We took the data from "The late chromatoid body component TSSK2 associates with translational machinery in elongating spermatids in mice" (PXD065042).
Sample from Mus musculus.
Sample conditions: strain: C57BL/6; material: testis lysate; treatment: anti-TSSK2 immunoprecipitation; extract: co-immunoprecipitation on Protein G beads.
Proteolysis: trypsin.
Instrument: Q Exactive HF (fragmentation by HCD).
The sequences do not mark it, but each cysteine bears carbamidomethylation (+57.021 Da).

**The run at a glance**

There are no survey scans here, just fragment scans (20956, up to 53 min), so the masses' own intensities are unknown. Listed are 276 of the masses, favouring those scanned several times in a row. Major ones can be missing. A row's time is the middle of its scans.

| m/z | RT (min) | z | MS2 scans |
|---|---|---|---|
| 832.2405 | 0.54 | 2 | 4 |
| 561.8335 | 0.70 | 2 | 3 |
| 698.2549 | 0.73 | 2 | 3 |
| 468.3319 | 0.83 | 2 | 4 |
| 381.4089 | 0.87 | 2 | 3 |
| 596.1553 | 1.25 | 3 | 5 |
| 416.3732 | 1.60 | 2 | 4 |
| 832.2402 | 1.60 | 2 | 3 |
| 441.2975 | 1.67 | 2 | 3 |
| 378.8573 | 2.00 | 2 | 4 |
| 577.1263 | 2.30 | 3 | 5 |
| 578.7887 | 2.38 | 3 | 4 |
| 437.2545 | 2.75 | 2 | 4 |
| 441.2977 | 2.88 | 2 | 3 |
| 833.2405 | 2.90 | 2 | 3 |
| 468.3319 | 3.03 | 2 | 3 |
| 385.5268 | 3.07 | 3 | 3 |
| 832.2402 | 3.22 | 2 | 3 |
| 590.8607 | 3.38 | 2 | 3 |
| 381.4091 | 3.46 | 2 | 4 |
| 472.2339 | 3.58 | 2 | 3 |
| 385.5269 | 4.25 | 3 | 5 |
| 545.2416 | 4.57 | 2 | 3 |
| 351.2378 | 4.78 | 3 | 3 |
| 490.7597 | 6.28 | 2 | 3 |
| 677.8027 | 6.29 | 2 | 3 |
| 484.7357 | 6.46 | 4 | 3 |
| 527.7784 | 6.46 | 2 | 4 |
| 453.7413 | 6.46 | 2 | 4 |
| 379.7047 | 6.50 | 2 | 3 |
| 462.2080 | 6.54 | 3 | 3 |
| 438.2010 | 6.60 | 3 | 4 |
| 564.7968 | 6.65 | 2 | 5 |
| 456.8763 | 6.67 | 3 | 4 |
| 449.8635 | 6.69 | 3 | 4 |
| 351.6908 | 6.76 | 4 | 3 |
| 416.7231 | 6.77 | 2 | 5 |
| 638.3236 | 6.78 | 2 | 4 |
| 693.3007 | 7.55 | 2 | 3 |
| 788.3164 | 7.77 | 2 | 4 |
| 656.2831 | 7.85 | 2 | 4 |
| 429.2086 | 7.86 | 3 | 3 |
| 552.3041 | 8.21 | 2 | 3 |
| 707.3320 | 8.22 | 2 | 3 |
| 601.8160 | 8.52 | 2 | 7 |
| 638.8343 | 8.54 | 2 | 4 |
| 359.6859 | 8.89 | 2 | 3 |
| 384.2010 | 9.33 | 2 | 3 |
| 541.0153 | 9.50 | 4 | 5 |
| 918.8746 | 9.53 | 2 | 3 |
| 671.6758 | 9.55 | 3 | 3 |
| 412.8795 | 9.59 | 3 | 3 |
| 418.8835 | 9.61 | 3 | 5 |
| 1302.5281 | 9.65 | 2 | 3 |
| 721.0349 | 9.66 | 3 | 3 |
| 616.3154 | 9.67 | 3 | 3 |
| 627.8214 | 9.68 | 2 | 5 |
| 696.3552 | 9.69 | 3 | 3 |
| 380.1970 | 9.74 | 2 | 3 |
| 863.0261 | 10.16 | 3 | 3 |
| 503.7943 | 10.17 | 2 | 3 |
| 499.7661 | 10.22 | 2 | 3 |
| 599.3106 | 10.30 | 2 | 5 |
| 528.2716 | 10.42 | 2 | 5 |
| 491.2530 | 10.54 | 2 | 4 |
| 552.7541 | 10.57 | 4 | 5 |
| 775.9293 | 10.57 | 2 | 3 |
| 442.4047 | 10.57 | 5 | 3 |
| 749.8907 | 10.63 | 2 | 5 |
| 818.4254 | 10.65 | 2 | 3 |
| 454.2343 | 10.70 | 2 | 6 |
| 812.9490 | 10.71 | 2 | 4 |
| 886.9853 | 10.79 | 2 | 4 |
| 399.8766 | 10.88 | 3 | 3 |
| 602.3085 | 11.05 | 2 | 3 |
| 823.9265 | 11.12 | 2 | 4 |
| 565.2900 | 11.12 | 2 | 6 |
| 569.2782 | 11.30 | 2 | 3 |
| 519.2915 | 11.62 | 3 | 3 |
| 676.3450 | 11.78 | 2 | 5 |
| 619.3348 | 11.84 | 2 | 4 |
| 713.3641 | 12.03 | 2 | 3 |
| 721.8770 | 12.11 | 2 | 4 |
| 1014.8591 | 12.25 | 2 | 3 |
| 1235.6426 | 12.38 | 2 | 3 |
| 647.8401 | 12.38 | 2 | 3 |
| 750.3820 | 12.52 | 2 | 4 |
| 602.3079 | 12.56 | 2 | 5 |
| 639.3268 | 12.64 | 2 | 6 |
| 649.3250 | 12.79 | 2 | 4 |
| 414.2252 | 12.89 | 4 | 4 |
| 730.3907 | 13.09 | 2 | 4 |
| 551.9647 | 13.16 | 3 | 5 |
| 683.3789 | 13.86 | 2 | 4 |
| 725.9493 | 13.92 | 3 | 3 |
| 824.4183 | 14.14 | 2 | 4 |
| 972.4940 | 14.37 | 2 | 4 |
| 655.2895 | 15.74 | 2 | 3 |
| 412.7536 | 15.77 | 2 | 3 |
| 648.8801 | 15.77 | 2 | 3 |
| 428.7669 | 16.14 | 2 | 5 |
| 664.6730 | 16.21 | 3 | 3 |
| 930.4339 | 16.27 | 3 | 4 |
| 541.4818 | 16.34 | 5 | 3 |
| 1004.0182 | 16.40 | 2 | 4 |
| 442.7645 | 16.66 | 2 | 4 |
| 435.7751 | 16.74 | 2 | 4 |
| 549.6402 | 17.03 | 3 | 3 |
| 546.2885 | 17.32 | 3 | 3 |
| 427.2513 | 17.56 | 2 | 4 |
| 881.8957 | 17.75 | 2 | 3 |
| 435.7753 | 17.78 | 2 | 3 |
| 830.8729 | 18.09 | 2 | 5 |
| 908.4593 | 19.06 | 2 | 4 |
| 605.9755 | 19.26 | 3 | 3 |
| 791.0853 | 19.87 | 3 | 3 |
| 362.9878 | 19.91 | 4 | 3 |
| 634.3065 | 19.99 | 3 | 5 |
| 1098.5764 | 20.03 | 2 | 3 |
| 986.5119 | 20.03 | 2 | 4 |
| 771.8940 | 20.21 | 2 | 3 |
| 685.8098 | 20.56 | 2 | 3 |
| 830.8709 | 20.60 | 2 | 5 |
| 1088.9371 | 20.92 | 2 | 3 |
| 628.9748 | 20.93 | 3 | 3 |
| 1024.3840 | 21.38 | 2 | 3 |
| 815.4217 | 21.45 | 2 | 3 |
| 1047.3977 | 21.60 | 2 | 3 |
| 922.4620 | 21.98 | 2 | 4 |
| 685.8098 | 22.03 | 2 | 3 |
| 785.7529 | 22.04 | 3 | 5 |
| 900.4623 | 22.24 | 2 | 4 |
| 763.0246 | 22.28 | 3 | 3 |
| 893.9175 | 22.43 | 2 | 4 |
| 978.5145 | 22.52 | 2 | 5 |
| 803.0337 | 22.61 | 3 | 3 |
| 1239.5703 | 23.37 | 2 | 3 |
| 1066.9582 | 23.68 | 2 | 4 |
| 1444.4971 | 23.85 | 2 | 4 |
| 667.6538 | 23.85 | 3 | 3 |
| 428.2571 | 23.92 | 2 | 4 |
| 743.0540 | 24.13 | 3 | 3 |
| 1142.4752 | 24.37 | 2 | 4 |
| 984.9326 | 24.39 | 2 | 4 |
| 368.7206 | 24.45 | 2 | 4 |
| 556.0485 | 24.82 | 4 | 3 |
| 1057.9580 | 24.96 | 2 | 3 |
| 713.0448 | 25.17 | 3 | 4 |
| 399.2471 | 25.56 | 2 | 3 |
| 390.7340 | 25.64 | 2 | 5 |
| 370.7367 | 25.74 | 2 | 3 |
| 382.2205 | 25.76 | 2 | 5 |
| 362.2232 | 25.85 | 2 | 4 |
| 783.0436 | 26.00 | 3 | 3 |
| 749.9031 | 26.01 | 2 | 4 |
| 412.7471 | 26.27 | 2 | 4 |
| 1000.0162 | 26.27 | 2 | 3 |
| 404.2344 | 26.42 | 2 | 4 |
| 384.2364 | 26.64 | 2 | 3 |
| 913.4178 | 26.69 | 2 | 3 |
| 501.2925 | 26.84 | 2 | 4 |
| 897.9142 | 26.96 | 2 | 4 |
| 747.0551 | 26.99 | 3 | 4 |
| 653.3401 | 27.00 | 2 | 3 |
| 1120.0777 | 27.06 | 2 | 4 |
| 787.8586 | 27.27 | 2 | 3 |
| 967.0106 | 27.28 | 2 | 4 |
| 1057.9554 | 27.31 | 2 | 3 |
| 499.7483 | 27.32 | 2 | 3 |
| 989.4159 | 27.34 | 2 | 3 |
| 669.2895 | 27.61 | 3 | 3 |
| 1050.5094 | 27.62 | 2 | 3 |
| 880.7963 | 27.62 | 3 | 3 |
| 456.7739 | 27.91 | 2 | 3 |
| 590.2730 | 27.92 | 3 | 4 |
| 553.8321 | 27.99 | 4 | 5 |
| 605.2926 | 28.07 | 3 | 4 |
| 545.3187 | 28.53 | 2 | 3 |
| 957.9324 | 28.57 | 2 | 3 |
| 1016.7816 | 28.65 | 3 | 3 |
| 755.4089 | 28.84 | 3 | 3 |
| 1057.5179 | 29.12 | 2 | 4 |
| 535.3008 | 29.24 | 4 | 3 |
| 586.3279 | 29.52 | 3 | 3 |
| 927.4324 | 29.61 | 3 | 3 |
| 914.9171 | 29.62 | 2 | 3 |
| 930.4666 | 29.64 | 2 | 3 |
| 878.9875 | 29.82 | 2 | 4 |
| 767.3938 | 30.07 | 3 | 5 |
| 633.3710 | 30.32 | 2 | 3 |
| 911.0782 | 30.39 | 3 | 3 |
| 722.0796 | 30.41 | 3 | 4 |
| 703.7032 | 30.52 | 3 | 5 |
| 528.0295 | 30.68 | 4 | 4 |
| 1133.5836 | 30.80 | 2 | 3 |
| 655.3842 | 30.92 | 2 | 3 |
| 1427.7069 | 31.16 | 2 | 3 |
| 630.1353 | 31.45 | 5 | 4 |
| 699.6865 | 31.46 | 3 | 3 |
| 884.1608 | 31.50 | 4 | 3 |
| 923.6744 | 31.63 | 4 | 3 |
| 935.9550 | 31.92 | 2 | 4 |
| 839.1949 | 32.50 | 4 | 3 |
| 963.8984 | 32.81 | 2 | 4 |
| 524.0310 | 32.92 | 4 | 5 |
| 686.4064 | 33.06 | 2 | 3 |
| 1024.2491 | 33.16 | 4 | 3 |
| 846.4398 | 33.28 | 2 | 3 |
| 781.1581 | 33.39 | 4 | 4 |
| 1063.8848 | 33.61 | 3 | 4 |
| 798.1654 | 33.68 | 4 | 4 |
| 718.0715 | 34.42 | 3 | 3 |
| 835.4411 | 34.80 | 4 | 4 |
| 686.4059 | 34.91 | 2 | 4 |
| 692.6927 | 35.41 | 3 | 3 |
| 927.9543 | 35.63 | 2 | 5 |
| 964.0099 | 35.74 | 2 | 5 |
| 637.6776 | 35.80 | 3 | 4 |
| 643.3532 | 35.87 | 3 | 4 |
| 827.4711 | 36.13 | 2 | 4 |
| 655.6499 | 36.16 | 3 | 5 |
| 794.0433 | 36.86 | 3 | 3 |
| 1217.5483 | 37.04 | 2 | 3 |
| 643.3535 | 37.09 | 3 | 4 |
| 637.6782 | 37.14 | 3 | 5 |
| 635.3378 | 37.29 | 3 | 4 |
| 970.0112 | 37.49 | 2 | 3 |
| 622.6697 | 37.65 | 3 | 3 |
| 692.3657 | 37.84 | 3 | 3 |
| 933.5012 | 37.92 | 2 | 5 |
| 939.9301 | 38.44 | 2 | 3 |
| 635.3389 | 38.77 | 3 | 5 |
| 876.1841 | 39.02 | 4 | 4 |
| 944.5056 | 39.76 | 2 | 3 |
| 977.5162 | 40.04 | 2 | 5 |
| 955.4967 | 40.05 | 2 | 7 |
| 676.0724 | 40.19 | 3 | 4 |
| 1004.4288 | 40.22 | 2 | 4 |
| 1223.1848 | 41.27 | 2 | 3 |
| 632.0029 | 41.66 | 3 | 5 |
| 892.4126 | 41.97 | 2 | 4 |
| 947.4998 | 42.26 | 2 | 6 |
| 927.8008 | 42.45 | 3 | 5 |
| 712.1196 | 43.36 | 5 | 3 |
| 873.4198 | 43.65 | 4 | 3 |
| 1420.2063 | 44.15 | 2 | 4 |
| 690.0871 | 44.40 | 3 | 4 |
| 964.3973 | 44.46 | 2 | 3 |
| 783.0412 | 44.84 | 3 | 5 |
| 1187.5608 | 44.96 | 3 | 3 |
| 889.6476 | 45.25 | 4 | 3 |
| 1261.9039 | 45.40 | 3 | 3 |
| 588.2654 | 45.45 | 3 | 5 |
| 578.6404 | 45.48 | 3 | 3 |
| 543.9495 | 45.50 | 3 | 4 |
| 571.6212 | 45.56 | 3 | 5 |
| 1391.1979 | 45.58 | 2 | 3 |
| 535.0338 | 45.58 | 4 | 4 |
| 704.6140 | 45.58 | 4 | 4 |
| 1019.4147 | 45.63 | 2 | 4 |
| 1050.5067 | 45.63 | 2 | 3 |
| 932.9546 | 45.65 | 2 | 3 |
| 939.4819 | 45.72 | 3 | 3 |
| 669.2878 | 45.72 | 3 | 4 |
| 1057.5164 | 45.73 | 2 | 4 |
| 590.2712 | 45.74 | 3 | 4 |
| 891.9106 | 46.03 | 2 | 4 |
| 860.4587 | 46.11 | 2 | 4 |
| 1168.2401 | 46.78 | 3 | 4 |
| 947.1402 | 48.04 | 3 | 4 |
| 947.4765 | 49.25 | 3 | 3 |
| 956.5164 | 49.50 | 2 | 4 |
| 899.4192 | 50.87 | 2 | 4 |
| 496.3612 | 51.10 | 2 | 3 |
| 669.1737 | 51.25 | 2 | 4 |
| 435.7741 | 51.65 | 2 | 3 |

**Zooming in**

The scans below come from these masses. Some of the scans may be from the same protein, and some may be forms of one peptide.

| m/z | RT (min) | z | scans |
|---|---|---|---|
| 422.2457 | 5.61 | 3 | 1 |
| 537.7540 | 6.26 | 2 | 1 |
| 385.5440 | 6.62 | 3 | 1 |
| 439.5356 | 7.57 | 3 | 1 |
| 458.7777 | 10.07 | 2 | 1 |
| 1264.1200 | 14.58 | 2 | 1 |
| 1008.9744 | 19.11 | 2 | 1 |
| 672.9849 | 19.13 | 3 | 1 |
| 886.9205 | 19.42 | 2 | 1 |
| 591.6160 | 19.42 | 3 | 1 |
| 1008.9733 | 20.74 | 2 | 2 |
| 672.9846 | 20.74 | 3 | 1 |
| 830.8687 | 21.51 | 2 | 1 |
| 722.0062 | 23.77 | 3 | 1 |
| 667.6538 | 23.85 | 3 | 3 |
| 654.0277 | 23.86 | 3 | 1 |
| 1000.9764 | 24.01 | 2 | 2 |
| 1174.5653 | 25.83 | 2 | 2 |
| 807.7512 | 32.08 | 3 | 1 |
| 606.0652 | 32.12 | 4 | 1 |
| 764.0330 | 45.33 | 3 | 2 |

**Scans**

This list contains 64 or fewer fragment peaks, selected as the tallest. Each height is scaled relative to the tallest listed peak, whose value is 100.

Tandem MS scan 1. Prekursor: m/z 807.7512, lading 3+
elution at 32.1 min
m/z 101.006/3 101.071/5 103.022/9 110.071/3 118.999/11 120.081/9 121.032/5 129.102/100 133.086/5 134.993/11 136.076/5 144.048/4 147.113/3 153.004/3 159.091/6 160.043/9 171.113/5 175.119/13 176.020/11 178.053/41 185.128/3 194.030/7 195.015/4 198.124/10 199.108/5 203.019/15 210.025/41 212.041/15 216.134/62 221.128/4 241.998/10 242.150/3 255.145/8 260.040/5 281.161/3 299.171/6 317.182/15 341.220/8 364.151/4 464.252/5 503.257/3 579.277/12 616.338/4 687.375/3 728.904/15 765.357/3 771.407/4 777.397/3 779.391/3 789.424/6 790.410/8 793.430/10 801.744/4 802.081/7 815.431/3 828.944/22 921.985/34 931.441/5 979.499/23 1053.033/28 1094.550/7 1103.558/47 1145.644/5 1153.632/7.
Fragment annotation: 175.119 y(1), 503.257 y(4), 616.338 y(5), 687.375 y(6), 815.431 y(7), 1153.632 y(10), 728.904 y(12)^2, 793.430 y(13)^2, 828.944 y(14)^2, 921.985 y(15)^2, 979.499 y(16)^2, 1053.033 y(17)^2, 1103.558 y(18)^2, 216.134 b(2), 317.182 b(3), 464.252 b(4), 579.277 b(5), 765.357 b(6), 1094.550 y(18)-H2O^2, 198.124 b(2)-H2O, 199.108 b(2)-NH3, 299.171 b(3)-H2O, 801.744 precursor-H2O^3, 185.128 int. AL, 242.150 int. IQ, 364.151 int. TFD, 101.071 Imm-Q, 120.081 Imm-F, 159.091 Imm-W, 802.081 precursor-H2O^3 isotope
Top candidate: SKTFDWAEFRPIQQALAQER
Confidence: 0.99
Also possible: none

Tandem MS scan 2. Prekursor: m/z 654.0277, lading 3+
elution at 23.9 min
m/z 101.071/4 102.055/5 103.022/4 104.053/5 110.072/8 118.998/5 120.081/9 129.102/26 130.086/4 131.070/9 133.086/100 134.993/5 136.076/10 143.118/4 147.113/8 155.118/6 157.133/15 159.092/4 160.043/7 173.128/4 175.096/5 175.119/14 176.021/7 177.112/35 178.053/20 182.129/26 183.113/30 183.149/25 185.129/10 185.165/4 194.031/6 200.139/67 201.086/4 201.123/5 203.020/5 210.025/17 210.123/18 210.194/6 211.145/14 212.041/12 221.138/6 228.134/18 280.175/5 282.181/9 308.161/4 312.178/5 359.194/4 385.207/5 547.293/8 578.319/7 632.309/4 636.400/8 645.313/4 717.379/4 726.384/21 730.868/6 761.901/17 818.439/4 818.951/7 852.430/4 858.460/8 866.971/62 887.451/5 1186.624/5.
Fragment annotation: 175.119 y(1), 547.293 y(4), 726.384 y(12)^2, 761.901 y(13)^2, 818.439 y(14)^2, 866.971 y(15)^2, 578.319 y(15)^3, 228.134 b(2), 717.379 y(12)-H2O^2, 858.460 y(15)-NH3^2, 210.123 b(2)-H2O, 308.161 b(3)-NH3, 101.071 a(1), 200.139 a(2), 282.181 int. PIA, 102.055 Imm-E, 110.072 Imm-H
Top candidate: QVPIAPLHLSLEDRSER
Confidence: 0.90
Also possible: none

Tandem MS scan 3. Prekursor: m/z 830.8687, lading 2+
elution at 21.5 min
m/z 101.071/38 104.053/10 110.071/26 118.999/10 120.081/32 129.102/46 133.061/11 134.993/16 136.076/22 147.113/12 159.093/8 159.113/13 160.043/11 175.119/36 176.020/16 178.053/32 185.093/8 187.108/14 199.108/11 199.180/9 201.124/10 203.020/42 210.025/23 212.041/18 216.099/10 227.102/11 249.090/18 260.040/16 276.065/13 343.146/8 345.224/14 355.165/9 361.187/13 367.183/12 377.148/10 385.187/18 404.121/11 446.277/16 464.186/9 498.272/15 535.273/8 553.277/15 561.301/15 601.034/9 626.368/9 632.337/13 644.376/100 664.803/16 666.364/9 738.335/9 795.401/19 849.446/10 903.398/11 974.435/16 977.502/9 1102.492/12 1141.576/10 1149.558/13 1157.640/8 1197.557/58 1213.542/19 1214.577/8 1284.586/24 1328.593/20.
Fragment annotation: 175.119 y(1), 361.187 y(3), 561.301 y(5), 632.337 y(6), 795.401 y(7), 1197.557 y(11), 1284.586 y(12), 249.090 b(2), 377.148 b(3), 464.186 b(4), 185.093 b(2)-CH4SO, 101.071 Imm-Q, 104.053 Imm-M, 136.076 Imm-Y
Top candidate: M[+15.9949]TQSPSSMYASLGER
Confidence: 0.99
Also possible: none

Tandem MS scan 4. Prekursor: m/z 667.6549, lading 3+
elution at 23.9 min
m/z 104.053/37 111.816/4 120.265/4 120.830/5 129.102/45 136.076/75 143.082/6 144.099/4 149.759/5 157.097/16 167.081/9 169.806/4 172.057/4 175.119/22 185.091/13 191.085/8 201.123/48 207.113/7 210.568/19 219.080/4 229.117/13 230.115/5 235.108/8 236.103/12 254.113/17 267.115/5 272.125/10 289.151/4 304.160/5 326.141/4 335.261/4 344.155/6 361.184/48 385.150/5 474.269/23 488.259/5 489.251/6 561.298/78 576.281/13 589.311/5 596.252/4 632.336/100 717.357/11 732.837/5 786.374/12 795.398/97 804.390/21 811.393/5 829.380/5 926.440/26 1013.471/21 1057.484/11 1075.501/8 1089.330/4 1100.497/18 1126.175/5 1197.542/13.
Compared with scan 3, this peptide measures about 340.22 Da heavier. Recurring here: that scan's y(1), y(3), y(5), y(6), y(7) and y(11). Shifted by that mass: that scan's b(3) to 717.357 (b(6) here), b(4) to 804.390 (b(7) here).
Fragment annotation: 175.119 y(1), 304.160 y(2), 361.184 y(3), 474.269 y(4), 561.298 y(5), 632.336 y(6), 795.398 y(7), 926.440 y(8), 1013.471 y(9), 1100.497 y(10), 1197.542 y(11), 229.117 b(2), 488.259 b(4), 717.357 b(6), 804.390 b(7), 1075.501 b(10), 344.155 y(3)-NH3, 786.374 b(7)-H2O, 1057.484 b(10)-H2O, 201.123 a(2), 157.097 int. SP-CO, 167.081 int. SP-H2O, 185.091 int. SP, 191.085 int. SM-CO, 207.113 int. YA-CO, 219.080 int. SM, 230.115 int. TQ, 235.108 int. YA, 254.113 int. SPS-H2O, 272.125 int. SPS, 489.251 int. KMTQ, 104.053 Imm-M, 136.076 Imm-Y
Top candidate: DIKMTQSPSSMYASLGER
Confidence: 0.99
Also possible: none

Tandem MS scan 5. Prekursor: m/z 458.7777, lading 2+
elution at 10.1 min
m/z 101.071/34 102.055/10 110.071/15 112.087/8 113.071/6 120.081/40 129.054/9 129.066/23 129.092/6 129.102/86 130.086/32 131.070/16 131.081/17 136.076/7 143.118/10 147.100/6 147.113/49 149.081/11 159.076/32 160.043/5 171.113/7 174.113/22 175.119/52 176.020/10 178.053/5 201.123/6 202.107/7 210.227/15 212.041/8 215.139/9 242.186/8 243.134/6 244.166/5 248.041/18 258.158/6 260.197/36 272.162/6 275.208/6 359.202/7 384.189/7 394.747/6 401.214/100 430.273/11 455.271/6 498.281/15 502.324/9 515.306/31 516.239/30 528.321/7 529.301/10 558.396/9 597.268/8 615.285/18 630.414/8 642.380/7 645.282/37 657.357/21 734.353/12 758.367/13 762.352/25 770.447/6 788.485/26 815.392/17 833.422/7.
Fragment annotation: 147.113 y(1), 260.197 y(2), 502.324 y(4), 630.414 y(5), 788.485 y(7), 394.747 y(7)^2, 129.066 b(2), 528.321 b(6), 657.357 b(7), 770.447 b(8), 129.102 y(1)-H2O, 130.086 y(1)-NH3, 242.186 y(2)-H2O, 101.071 a(2), 102.055 Imm-E
Top candidate: GAGTKLELK
Confidence: 0.90
Also possible: GAGTKLEIK 0.10
Leucine and isoleucine cannot be told apart here.

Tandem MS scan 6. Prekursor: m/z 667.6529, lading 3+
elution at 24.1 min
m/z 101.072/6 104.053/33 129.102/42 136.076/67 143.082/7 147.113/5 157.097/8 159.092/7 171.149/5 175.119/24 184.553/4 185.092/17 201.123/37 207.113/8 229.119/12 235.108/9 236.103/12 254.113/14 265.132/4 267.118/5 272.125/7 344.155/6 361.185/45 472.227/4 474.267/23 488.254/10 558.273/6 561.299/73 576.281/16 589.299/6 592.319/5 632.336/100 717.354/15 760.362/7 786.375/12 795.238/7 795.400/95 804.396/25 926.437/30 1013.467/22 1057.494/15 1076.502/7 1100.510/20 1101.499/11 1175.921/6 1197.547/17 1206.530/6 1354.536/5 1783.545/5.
The same precursor as scan 4 and at about the same time. The peaks in common include scan 4's y(4), y(5), y(6), y(7), y(8), y(9), y(10) and y(11).
Fragment annotation: 175.119 y(1), 361.185 y(3), 474.267 y(4), 561.299 y(5), 632.336 y(6), 795.400 y(7), 926.437 y(8), 1013.467 y(9), 1100.510 y(10), 1197.547 y(11), 229.119 b(2), 488.254 b(4), 589.299 b(5), 717.354 b(6), 804.396 b(7), 1206.530 b(11), 344.155 y(3)-NH3, 786.375 b(7)-H2O, 1057.494 b(10)-H2O, 201.123 a(2), 157.097 int. SP-CO, 185.092 int. SP, 207.113 int. YA-CO, 235.108 int. YA, 254.113 int. SPS-H2O, 272.125 int. SPS, 101.072 Imm-Q, 104.053 Imm-M, 136.076 Imm-Y
Top candidate: DIKMTQSPSSMYASLGER
Confidence: 0.99
Also possible: none

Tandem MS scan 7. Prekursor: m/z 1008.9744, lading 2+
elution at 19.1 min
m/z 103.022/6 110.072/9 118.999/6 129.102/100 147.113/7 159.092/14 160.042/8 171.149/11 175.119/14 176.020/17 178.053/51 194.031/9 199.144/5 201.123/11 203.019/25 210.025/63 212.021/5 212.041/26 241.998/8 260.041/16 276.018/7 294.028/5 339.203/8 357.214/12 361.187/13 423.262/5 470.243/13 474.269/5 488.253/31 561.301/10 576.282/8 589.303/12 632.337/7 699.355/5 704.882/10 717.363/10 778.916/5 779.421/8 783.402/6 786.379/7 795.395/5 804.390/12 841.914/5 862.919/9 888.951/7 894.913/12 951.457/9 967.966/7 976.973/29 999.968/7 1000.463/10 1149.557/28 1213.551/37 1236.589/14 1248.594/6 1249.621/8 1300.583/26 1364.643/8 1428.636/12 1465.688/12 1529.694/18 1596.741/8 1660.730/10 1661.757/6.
Compared with scan 4, this peptide measures about 15.99 Da heavier. Shared peaks include scan 4's b(6), b(7), y(1), y(3), y(4), y(5), y(6) and y(7). Shifted by that mass: that scan's y(11) to 1213.551.
Fragment annotation: 175.119 y(1), 361.187 y(3), 474.269 y(4), 561.301 y(5), 632.337 y(6), 795.395 y(7), 1213.551 y(11), 1300.583 y(12), 1428.636 y(13), 1529.694 y(14), 1660.730 y(15), 894.913 y(16)^2, 951.457 y(17)^2, 357.214 b(3), 488.253 b(4), 589.303 b(5), 717.363 b(6), 804.390 b(7), 1149.557 y(11)-CH4SO, 1236.589 y(12)-CH4SO, 1364.643 y(13)-CH4SO, 1465.688 y(14)-CH4SO, 1596.741 y(15)-CH4SO, 862.919 y(16)-CH4SO^2, 339.203 b(3)-H2O, 470.243 b(4)-H2O, 699.355 b(6)-H2O, 786.379 b(7)-H2O, 201.123 a(2), 976.973 precursor-CH4SO^2, 999.968 precursor-H2O^2, 1000.463 precursor-NH3^2
Top candidate: DIKMTQSPSSM[+15.9949]YASLGER
Confidence: 0.98
Also possible: none

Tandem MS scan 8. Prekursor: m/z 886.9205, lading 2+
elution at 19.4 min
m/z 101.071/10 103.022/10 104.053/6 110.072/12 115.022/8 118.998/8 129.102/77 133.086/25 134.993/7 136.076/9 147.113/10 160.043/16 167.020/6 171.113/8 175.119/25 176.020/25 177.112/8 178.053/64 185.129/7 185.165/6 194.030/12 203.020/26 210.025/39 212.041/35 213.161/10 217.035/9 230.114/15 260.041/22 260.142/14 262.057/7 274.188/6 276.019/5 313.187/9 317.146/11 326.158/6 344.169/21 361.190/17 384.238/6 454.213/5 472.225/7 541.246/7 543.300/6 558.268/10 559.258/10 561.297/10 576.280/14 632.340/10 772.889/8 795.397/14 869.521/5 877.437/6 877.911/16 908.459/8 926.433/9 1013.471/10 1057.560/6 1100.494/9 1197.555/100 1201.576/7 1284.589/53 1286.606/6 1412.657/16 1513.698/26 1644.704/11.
Compared with scan 6, this peptide measures about 228.11 Da lighter. Shared peaks include scan 6's y(1), y(5), y(6), y(7), y(8), y(9), y(10) and y(11). Shifted by that mass: scan 6's b(4) to 260.142 (b(2) here), b(5) to 361.190 (b(3) here), b(7) to 576.280 (b(5) here).
Fragment annotation: 175.119 y(1), 561.297 y(5), 632.340 y(6), 795.397 y(7), 926.433 y(8), 1013.471 y(9), 1100.494 y(10), 1197.555 y(11), 1284.589 y(12), 1513.698 y(14), 260.142 b(2), 361.190 b(3), 576.280 b(5), 1412.657 b(13), 344.169 b(3)-NH3, 472.225 b(4)-NH3, 558.268 b(5)-H2O, 559.258 b(5)-NH3, 877.911 precursor-H2O^2, 171.113 int. LG, 230.114 int. TQ, 317.146 int. TQS, 101.071 Imm-Q, 104.053 Imm-M, 136.076 Imm-Y
Top candidate: KMTQSPSSMYASLGER
Confidence: 0.99
Also possible: none

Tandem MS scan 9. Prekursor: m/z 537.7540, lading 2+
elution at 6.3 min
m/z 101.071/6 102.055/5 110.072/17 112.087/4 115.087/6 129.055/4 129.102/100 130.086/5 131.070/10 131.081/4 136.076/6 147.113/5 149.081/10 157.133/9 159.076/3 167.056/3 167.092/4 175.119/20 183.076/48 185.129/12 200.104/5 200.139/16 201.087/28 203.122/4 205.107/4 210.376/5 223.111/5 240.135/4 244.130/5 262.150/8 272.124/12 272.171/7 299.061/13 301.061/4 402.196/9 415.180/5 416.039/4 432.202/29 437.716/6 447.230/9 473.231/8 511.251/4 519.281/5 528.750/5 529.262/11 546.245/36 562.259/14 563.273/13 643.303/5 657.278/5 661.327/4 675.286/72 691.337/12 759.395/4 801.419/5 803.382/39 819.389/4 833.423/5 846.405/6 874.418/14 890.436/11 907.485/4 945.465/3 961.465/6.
Fragment annotation: 175.119 y(1), 432.202 y(3), 546.245 y(4), 675.286 y(5), 803.382 y(6), 402.196 y(6)^2, 874.418 y(7), 437.716 y(7)^2, 945.465 y(8), 473.231 y(8)^2, 201.087 b(2), 272.124 b(3), 529.262 b(5), 643.303 b(6), 415.180 y(3)-NH3, 657.278 y(5)-H2O, 183.076 b(2)-H2O, 511.251 b(5)-H2O, 102.055 a(1), 244.130 a(3), 528.750 precursor-H2O^2, 200.139 int. AK, 112.087 Imm-R-NH3
Top candidate: [+42.0106]-SAAKENPCR
Confidence: 0.99
Also possible: none

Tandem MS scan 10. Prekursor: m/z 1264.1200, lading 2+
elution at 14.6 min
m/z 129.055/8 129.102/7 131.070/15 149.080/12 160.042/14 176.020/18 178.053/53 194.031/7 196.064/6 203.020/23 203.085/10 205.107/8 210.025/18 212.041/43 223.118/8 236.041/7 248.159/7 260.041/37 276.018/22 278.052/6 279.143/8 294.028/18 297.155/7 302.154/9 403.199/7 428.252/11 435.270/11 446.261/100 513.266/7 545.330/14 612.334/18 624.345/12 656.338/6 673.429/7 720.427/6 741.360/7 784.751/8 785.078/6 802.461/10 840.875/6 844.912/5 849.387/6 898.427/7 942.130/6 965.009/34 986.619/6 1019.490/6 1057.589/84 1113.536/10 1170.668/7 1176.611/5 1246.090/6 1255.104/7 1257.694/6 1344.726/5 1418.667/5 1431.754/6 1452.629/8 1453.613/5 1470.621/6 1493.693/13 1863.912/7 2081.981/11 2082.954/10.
Fragment annotation: 248.159 y(2), 446.261 y(4), 545.330 y(5), 673.429 y(6), 802.461 y(7), 1057.589 y(10), 1170.668 y(11), 1257.694 y(12), 1344.726 y(13), 1431.754 y(14), 1863.912 y(20), 1019.490 y(22)^2, 1113.536 y(24)^2, 203.085 b(2), 302.154 b(3), 403.199 b(4), 1470.621 b(17), 2081.981 b(23), 129.102 y(1)-H2O, 428.252 y(4)-H2O, 1452.629 b(17)-H2O, 1255.104 precursor-H2O^2, 513.266 int. PSAEK, 612.334 int. PSAEKV
Top candidate: MAVTSSSGGSSGSSSSIPSAEKVPTTK
Confidence: 0.99
Also possible: none

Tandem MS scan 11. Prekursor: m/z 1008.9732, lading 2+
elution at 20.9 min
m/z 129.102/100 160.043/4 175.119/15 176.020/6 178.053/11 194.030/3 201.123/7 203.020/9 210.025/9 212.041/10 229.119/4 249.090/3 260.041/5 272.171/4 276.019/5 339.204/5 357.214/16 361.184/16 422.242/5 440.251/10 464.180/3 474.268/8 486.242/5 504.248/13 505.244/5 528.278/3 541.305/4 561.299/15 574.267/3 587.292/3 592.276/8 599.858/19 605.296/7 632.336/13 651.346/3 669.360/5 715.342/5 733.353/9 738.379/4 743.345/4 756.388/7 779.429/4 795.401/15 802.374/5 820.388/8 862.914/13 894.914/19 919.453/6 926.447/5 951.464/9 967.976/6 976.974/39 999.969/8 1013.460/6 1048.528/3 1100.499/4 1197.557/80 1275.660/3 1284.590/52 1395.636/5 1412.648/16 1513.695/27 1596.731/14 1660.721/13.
Same precursor as scan 7, but 2 min later. A modification may sit on another residue here, which would move the fragments between the two sites. Shared peaks include that scan's y(3), y(4), y(5), y(6), y(7), y(15), y(16)^2 and y(17)^2.
Fragment annotation: 175.119 y(1), 361.184 y(3), 474.268 y(4), 561.299 y(5), 632.336 y(6), 795.401 y(7), 926.447 y(8), 1100.499 y(10), 1197.557 y(11), 1284.590 y(12), 1412.648 y(13), 1513.695 y(14), 1660.721 y(15), 894.914 y(16)^2, 951.464 y(17)^2, 229.119 b(2), 357.214 b(3), 504.248 b(4), 605.296 b(5), 733.353 b(6), 820.388 b(7), 1596.731 y(15)-CH4SO, 862.914 y(16)-CH4SO^2, 339.204 b(3)-H2O, 440.251 b(4)-CH4SO, 486.242 b(4)-H2O, 669.360 b(6)-CH4SO, 715.342 b(6)-H2O, 756.388 b(7)-CH4SO, 802.374 b(7)-H2O, 201.123 a(2), 976.974 precursor-CH4SO^2, 999.969 precursor-H2O^2, 249.090 int. M[+15.9949]T, 464.180 int. M[+15.9949]TQS, 505.244 int. KM[+15.9949]TQ
Top candidate: DIKM[+15.9949]TQSPSSMYASLGER
Confidence: 0.99
Also possible: none

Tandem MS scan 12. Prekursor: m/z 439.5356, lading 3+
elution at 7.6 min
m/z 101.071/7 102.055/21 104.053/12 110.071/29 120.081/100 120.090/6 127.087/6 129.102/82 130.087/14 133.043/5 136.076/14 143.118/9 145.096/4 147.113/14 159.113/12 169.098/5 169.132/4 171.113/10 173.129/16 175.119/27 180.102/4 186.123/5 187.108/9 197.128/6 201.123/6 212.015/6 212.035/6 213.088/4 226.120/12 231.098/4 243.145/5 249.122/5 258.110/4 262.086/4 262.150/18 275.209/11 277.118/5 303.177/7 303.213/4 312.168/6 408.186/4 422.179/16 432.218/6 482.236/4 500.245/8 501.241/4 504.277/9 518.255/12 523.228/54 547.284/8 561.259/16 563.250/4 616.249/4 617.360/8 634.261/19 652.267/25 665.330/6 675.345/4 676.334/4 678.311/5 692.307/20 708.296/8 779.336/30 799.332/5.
Fragment annotation: 175.119 y(1), 262.150 y(2), 422.179 y(3), 523.228 y(4), 652.267 y(5), 799.332 y(6), 243.145 b(2), 518.255 b(5), 665.330 b(6), 634.261 y(5)-H2O, 226.120 b(2)-NH3, 312.168 b(3)-H2O, 500.245 b(5)-H2O, 102.055 Imm-E, 120.081 Imm-F, 133.043 Imm-C(cam)
Top candidate: NKSTSFETCSR
Confidence: 0.98
Also possible: none

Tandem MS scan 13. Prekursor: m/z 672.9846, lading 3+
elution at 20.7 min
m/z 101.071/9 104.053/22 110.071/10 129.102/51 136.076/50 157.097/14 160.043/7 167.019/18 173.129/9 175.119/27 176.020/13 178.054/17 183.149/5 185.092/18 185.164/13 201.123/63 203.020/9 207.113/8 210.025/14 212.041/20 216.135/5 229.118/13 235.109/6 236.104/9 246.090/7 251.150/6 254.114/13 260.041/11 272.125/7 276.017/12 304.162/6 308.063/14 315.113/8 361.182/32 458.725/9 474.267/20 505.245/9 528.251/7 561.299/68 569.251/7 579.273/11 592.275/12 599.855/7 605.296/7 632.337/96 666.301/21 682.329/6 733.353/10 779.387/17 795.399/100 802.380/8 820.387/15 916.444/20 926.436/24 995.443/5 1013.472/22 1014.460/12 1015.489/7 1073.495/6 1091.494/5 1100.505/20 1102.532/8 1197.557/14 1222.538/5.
Same neutral mass as scan 11, in a different charge state and at about the same time. Shared peaks include scan 11's y(3), y(4), y(5), y(6), y(7), y(8), y(10) and y(11).
Fragment annotation: 175.119 y(1), 304.162 y(2), 361.182 y(3), 474.267 y(4), 561.299 y(5), 632.337 y(6), 795.399 y(7), 926.436 y(8), 1013.472 y(9), 1100.505 y(10), 1197.557 y(11), 229.118 b(2), 605.296 b(5), 733.353 b(6), 820.387 b(7), 1091.494 b(10), 1222.538 b(11), 802.380 b(7)-H2O, 1073.495 b(10)-H2O, 201.123 a(2), 157.097 int. SP-CO, 185.092 int. SP, 207.113 int. YA-CO, 235.109 int. YA, 254.114 int. SPS-H2O, 272.125 int. SPS, 505.245 int. KM[+15.9949]TQ, 101.071 Imm-Q, 104.053 Imm-M, 136.076 Imm-Y
Top candidate: DIKM[+15.9949]TQSPSSMYASLGER
Confidence: 0.99
Also possible: none

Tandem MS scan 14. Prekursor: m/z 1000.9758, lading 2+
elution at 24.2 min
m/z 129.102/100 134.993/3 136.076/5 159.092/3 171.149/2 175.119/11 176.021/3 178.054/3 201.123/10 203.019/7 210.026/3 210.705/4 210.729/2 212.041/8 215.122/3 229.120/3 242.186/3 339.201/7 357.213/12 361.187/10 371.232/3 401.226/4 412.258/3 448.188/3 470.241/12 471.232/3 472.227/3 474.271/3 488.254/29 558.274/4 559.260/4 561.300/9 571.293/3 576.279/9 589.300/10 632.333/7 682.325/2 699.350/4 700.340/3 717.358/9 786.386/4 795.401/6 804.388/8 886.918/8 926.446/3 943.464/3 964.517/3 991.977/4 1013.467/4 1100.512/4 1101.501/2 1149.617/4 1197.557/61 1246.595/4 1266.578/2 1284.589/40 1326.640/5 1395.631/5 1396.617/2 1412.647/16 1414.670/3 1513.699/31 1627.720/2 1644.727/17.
The same neutral mass as scan 6, in a different charge state and at about the same time. Recurring here: scan 6's y(4), y(5), y(6), y(7), y(8), y(9), y(10) and y(11).
Fragment annotation: 175.119 y(1), 361.187 y(3), 474.271 y(4), 561.300 y(5), 632.333 y(6), 795.401 y(7), 926.446 y(8), 1013.467 y(9), 1100.512 y(10), 1197.557 y(11), 1284.589 y(12), 1412.647 y(13), 1513.699 y(14), 1644.727 y(15), 886.918 y(16)^2, 943.464 y(17)^2, 229.120 b(2), 357.213 b(3), 488.254 b(4), 589.300 b(5), 717.358 b(6), 804.388 b(7), 1266.578 y(12)-H2O, 1395.631 y(13)-NH3, 1627.720 y(15)-NH3, 339.201 b(3)-H2O, 470.241 b(4)-H2O, 471.232 b(4)-NH3, 571.293 b(5)-H2O, 699.350 b(6)-H2O, 700.340 b(6)-NH3, 786.386 b(7)-H2O, 201.123 a(2), 991.977 precursor-H2O^2, 242.186 int. IK, 448.188 int. MTQS, 136.076 Imm-Y
Top candidate: DIKMTQSPSSMYASLGER
Confidence: 0.99
Also possible: none

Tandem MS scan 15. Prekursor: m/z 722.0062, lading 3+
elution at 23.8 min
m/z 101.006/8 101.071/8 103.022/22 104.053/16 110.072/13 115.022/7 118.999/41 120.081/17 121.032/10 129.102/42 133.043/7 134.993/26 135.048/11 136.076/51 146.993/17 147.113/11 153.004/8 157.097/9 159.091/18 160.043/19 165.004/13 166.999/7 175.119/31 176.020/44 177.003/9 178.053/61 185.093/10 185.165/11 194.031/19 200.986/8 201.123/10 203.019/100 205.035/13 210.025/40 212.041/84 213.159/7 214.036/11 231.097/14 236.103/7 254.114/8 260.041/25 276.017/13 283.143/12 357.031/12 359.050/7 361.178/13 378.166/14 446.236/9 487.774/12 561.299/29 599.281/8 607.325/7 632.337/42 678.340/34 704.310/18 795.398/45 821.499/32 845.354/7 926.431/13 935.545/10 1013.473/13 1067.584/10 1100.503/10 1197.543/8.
Fragment annotation: 175.119 y(1), 361.178 y(3), 561.299 y(5), 632.337 y(6), 795.398 y(7), 926.431 y(8), 1013.473 y(9), 1100.503 y(10), 1197.543 y(11), 599.281 y(11)^2, 133.043 a(1), 101.071 Imm-Q, 104.053 Imm-M, 136.076 Imm-Y
Top candidate: CDIKMTQSPSSMYASLGER picked at isotope +3
Confidence: 0.90
Also possible: none

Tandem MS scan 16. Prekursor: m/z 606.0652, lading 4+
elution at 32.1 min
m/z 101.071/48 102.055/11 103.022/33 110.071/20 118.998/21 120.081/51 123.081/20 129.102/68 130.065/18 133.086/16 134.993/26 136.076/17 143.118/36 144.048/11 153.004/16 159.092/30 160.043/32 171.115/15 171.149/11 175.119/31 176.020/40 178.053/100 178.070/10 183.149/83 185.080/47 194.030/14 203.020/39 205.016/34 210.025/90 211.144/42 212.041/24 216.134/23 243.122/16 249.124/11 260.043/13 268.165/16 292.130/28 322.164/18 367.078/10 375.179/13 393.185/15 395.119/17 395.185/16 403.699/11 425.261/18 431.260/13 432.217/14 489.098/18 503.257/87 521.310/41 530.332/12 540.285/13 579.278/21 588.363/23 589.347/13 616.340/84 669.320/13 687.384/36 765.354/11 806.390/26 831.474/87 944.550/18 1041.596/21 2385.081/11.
Same neutral mass as scan 1, in a different charge state and at about the same time. Shared peaks include scan 1's b(2), b(5), b(6), y(1), y(4), y(5) and y(6).
Fragment annotation: 175.119 y(1), 432.217 y(3), 503.257 y(4), 616.340 y(5), 687.384 y(6), 216.134 b(2), 159.092 b(3)^2, 579.278 b(5), 765.354 b(6), 101.071 Imm-Q, 102.055 Imm-E, 120.081 Imm-F
Top candidate: SKTFDWAEFRPIQQALAQER
Confidence: 0.90
Also possible: none
Another precursor seems to contribute: GIPIGMLVLGNK [z=2] - 268.165 b(3), 431.260 y(4), 530.332 y(5), 831.474 y(8)

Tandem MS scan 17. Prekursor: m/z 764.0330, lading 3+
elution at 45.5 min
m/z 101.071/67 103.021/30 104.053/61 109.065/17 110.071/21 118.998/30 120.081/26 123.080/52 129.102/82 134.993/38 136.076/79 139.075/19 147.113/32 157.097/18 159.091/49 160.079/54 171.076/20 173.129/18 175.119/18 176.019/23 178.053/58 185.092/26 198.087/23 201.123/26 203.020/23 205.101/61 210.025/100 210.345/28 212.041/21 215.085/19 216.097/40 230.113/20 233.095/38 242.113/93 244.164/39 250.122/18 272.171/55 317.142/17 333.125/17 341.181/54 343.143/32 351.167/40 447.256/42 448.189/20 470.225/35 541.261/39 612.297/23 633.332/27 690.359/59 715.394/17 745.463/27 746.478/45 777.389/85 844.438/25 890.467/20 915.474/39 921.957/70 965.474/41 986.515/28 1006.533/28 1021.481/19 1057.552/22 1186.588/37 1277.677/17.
Fragment annotation: 147.113 y(1), 1277.677 y(12), 921.957 y(17)^2, 965.474 y(18)^2, 233.095 b(2), 448.189 b(4), 129.102 y(1)-H2O, 777.389 y(14)-H2O^2, 215.085 b(2)-H2O, 343.143 b(3)-H2O, 205.101 a(2), 101.071 Imm-Q, 104.053 Imm-M, 136.076 Imm-Y
Top candidate: MTQSPSSMYVSLGEAVTITCK
Confidence: 0.90
Also possible: none

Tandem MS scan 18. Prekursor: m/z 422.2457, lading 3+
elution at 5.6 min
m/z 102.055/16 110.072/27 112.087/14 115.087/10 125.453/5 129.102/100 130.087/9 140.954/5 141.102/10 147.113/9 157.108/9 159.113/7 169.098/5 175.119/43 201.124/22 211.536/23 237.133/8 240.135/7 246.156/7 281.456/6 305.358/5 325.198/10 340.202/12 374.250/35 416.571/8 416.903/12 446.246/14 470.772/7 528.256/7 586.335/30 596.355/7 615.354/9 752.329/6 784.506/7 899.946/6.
Fragment annotation: 175.119 y(1), 246.156 y(2), 374.250 y(3), 586.335 y(5), 470.772 y(8)^2, 169.098 b(2), 325.198 b(3), 340.202 b(6)^2, 446.246 b(8)^2, 157.108 y(1)-H2O, 141.102 a(2), 416.571 precursor-NH3^3, 112.087 Imm-R-NH3, 416.903 precursor-NH3^3 isotope
Top candidate: APRPTRPDKAR
Confidence: 0.99
Also possible: none

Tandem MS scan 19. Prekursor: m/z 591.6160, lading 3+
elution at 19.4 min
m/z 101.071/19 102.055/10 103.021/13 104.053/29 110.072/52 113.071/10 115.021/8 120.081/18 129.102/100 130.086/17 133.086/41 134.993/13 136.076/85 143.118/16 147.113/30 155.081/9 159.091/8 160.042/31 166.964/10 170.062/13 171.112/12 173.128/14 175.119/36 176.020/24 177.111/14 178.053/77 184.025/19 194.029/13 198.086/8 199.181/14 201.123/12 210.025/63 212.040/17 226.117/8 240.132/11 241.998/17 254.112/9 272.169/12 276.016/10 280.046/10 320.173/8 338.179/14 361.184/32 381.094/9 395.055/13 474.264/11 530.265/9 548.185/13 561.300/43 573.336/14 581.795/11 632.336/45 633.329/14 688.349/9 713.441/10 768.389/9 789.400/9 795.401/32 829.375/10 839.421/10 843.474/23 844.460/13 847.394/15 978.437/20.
The same neutral mass as scan 8, in a different charge state and at about the same time. Shared peaks include that scan's b(3), y(1), y(5), y(6) and y(7).
Fragment annotation: 175.119 y(1), 474.264 y(4), 561.300 y(5), 632.336 y(6), 795.401 y(7), 361.184 b(3), 847.394 b(8), 978.437 b(9), 829.375 b(8)-H2O, 101.071 Imm-Q, 102.055 Imm-E, 104.053 Imm-M, 136.076 Imm-Y
Top candidate: KMTQSPSSMYASLGER
Confidence: 0.90
Also possible: none

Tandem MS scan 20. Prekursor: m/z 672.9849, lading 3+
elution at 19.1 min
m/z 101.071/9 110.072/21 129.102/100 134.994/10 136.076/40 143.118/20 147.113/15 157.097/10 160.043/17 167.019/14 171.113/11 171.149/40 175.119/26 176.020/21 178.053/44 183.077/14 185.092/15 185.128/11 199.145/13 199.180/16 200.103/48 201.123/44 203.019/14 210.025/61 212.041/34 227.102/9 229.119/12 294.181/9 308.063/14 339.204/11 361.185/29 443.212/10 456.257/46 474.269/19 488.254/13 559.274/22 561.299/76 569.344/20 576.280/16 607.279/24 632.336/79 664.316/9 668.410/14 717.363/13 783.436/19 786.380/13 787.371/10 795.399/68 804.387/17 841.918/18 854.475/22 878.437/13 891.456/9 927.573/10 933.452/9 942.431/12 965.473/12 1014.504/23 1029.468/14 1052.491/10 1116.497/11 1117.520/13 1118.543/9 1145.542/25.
Same precursor as scan 13, but 2 min earlier. A modification may sit on another residue here, which would move the fragments between the two sites. The peaks in common include that scan's b(2), y(1), y(3), y(4), y(5), y(6) and y(7).
Fragment annotation: 175.119 y(1), 361.185 y(3), 474.269 y(4), 561.299 y(5), 632.336 y(6), 795.399 y(7), 942.431 y(8), 1029.468 y(9), 1116.497 y(10), 607.279 y(11)^2, 229.119 b(2), 488.254 b(4), 717.363 b(6), 804.387 b(7), 456.257 y(4)-H2O, 878.437 y(8)-CH4SO, 965.473 y(9)-CH4SO, 339.204 b(3)-H2O, 786.380 b(7)-H2O, 787.371 b(7)-NH3, 201.123 a(2), 101.071 Imm-Q, 136.076 Imm-Y
Top candidate: DIKMTQSPSSM[+15.9949]YASLGER
Confidence: 0.99
Also possible: none

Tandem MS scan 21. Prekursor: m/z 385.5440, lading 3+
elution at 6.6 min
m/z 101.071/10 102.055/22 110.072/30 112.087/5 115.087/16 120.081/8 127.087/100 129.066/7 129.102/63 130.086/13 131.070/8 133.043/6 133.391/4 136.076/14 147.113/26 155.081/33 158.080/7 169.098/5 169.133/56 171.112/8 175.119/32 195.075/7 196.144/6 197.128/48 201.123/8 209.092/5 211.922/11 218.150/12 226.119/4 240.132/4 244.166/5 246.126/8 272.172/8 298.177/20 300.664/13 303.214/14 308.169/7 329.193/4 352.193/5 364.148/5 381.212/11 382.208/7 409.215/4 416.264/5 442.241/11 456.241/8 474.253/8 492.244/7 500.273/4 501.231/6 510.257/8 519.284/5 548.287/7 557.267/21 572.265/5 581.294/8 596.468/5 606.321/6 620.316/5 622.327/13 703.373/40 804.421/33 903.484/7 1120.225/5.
Fragment annotation: 175.119 y(1), 303.214 y(2), 519.284 y(4), 606.321 y(5), 703.373 y(6), 352.193 y(6)^2, 804.421 y(7), 903.484 y(8), 155.081 b(2), 127.087 a(2), 298.177 int. PVT, 102.055 Imm-E, 112.087 Imm-R-NH3
Top candidate: GPPVTPSSEKR
Confidence: 0.99
Also possible: none

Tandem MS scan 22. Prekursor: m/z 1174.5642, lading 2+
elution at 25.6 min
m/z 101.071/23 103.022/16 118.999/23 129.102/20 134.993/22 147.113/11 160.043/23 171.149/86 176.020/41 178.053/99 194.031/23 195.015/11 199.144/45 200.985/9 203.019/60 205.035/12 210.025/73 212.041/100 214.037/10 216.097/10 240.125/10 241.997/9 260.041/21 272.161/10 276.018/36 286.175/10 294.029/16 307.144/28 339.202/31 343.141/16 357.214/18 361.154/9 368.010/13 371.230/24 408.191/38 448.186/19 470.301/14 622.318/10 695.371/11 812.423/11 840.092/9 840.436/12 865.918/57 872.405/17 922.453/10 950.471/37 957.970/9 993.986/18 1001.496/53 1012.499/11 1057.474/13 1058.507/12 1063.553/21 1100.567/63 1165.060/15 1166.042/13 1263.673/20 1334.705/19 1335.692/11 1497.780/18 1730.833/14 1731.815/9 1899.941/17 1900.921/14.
Fragment annotation: 147.113 y(1), 307.144 y(2), 408.191 y(3), 622.318 y(5), 1063.553 y(9), 1263.673 y(11), 1334.705 y(12), 1497.780 y(13), 1899.941 y(17), 950.471 y(17)^2, 993.986 y(18)^2, 361.154 b(3), 448.186 b(4), 129.102 y(1)-H2O, 343.141 b(3)-H2O, 1165.060 precursor-H2O^2, 101.071 Imm-Q
Top candidate: MTQSPSSMYASLGERVTITCK picked at isotope +1
Confidence: 0.99
Also possible: none

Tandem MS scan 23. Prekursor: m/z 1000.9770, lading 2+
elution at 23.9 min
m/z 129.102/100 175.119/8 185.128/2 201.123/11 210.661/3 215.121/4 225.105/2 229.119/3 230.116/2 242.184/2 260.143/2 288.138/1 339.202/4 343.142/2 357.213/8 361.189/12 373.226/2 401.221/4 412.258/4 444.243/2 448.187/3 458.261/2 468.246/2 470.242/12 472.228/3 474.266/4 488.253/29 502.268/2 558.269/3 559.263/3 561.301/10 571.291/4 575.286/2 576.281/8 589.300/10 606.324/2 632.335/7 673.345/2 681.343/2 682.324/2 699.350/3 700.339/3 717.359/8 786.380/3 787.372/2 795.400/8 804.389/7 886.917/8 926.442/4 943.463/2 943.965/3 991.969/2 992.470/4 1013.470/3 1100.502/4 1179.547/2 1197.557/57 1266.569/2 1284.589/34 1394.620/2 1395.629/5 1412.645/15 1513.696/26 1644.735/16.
Same precursor as scan 14 and at about the same time. The peaks in common include scan 14's y(10), y(11), y(12), y(13), y(14), y(15), y(16)^2 and y(17)^2.
Fragment annotation: 175.119 y(1), 474.266 y(4), 561.301 y(5), 632.335 y(6), 795.400 y(7), 926.442 y(8), 1013.470 y(9), 1100.502 y(10), 1197.557 y(11), 1284.589 y(12), 1412.645 y(13), 1513.696 y(14), 1644.735 y(15), 886.917 y(16)^2, 943.463 y(17)^2, 229.119 b(2), 357.213 b(3), 488.253 b(4), 589.300 b(5), 717.359 b(6), 804.389 b(7), 1179.547 y(11)-H2O, 1266.569 y(12)-H2O, 1395.629 y(13)-NH3, 339.202 b(3)-H2O, 470.242 b(4)-H2O, 571.291 b(5)-H2O, 699.350 b(6)-H2O, 700.339 b(6)-NH3, 786.380 b(7)-H2O, 787.372 b(7)-NH3, 201.123 a(2), 991.969 precursor-H2O^2, 992.470 precursor-NH3^2, 230.116 int. TQ, 242.184 int. IK, 260.143 int. KM, 361.189 int. KMT, 373.226 int. IKM, 448.187 int. MTQS, 943.965 y(17)^2 isotope
Top candidate: DIKMTQSPSSMYASLGER
Confidence: 0.99
Also possible: none

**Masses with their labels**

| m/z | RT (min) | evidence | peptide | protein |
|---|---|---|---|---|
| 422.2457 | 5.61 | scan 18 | APRPTRPDKAR | Rpl15 |
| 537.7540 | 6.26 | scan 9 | [+42.0106]-SAAKENPCR | Mprip |
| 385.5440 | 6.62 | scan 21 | GPPVTPSSEKR | Clasp1 |
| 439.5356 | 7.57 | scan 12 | NKSTSFETCSR | Mprip |
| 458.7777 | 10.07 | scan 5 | GAGTKLELK | a variant or close relative of Anti-colorectal carcinoma light chain (Q7TS98) |
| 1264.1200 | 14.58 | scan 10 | MAVTSSSGGSSGSSSSIPSAEKVPTTK | Mprip |
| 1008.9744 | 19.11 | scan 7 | DIKMTQSPSSM[+15.9949]YASLGER | Anti-colorectal carcinoma light chain (Q7TS98) |
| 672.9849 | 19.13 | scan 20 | DIKMTQSPSSM[+15.9949]YASLGER | Anti-colorectal carcinoma light chain (Q7TS98) |
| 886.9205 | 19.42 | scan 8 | KMTQSPSSMYASLGER | Anti-colorectal carcinoma light chain (Q7TS98) |
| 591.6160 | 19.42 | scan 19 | KMTQSPSSMYASLGER | Anti-colorectal carcinoma light chain (Q7TS98) |
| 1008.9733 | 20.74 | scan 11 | DIKM[+15.9949]TQSPSSMYASLGER | Anti-colorectal carcinoma light chain (Q7TS98) |
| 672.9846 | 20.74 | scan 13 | DIKM[+15.9949]TQSPSSMYASLGER | Anti-colorectal carcinoma light chain (Q7TS98) |
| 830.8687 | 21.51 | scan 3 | M[+15.9949]TQSPSSMYASLGER | Anti-colorectal carcinoma light chain (Q7TS98) |
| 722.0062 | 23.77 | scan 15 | CDIKMTQSPSSMYASLGER picked at isotope +3 | Anti-colorectal carcinoma light chain (Q7TS98) |
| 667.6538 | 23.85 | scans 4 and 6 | DIKMTQSPSSMYASLGER | Anti-colorectal carcinoma light chain (Q7TS98) |
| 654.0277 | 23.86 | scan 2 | QVPIAPLHLSLEDRSER | Mprip |
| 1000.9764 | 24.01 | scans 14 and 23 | DIKMTQSPSSMYASLGER | Anti-colorectal carcinoma light chain (Q7TS98) |
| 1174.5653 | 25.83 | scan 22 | MTQSPSSMYASLGERVTITCK picked at isotope +1 | Anti-colorectal carcinoma light chain (Q7TS98) |
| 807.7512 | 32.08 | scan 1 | SKTFDWAEFRPIQQALAQER | Mprip |
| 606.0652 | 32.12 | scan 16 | SKTFDWAEFRPIQQALAQER | Mprip |
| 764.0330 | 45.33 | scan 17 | MTQSPSSMYVSLGEAVTITCK | a variant or close relative of Anti-colorectal carcinoma light chain (Q7TS98) |

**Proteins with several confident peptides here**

- Scans 1, 2, 9, 10, 12 and 16: 5 peptides of Myosin phosphatase Rho-interacting protein (Mprip, P97434). These scans cover residues 2-10, 175-201, 498-508, 538-557 and 652-668 of its 1024 residues.
- Scans 3, 4, 5, 6, 7, 8, 11, 13, 14, 15, 17, 19, 20, 22 and 23: 7 peptides of Anti-colorectal carcinoma light chain (Q7TS98) or of its close relatives.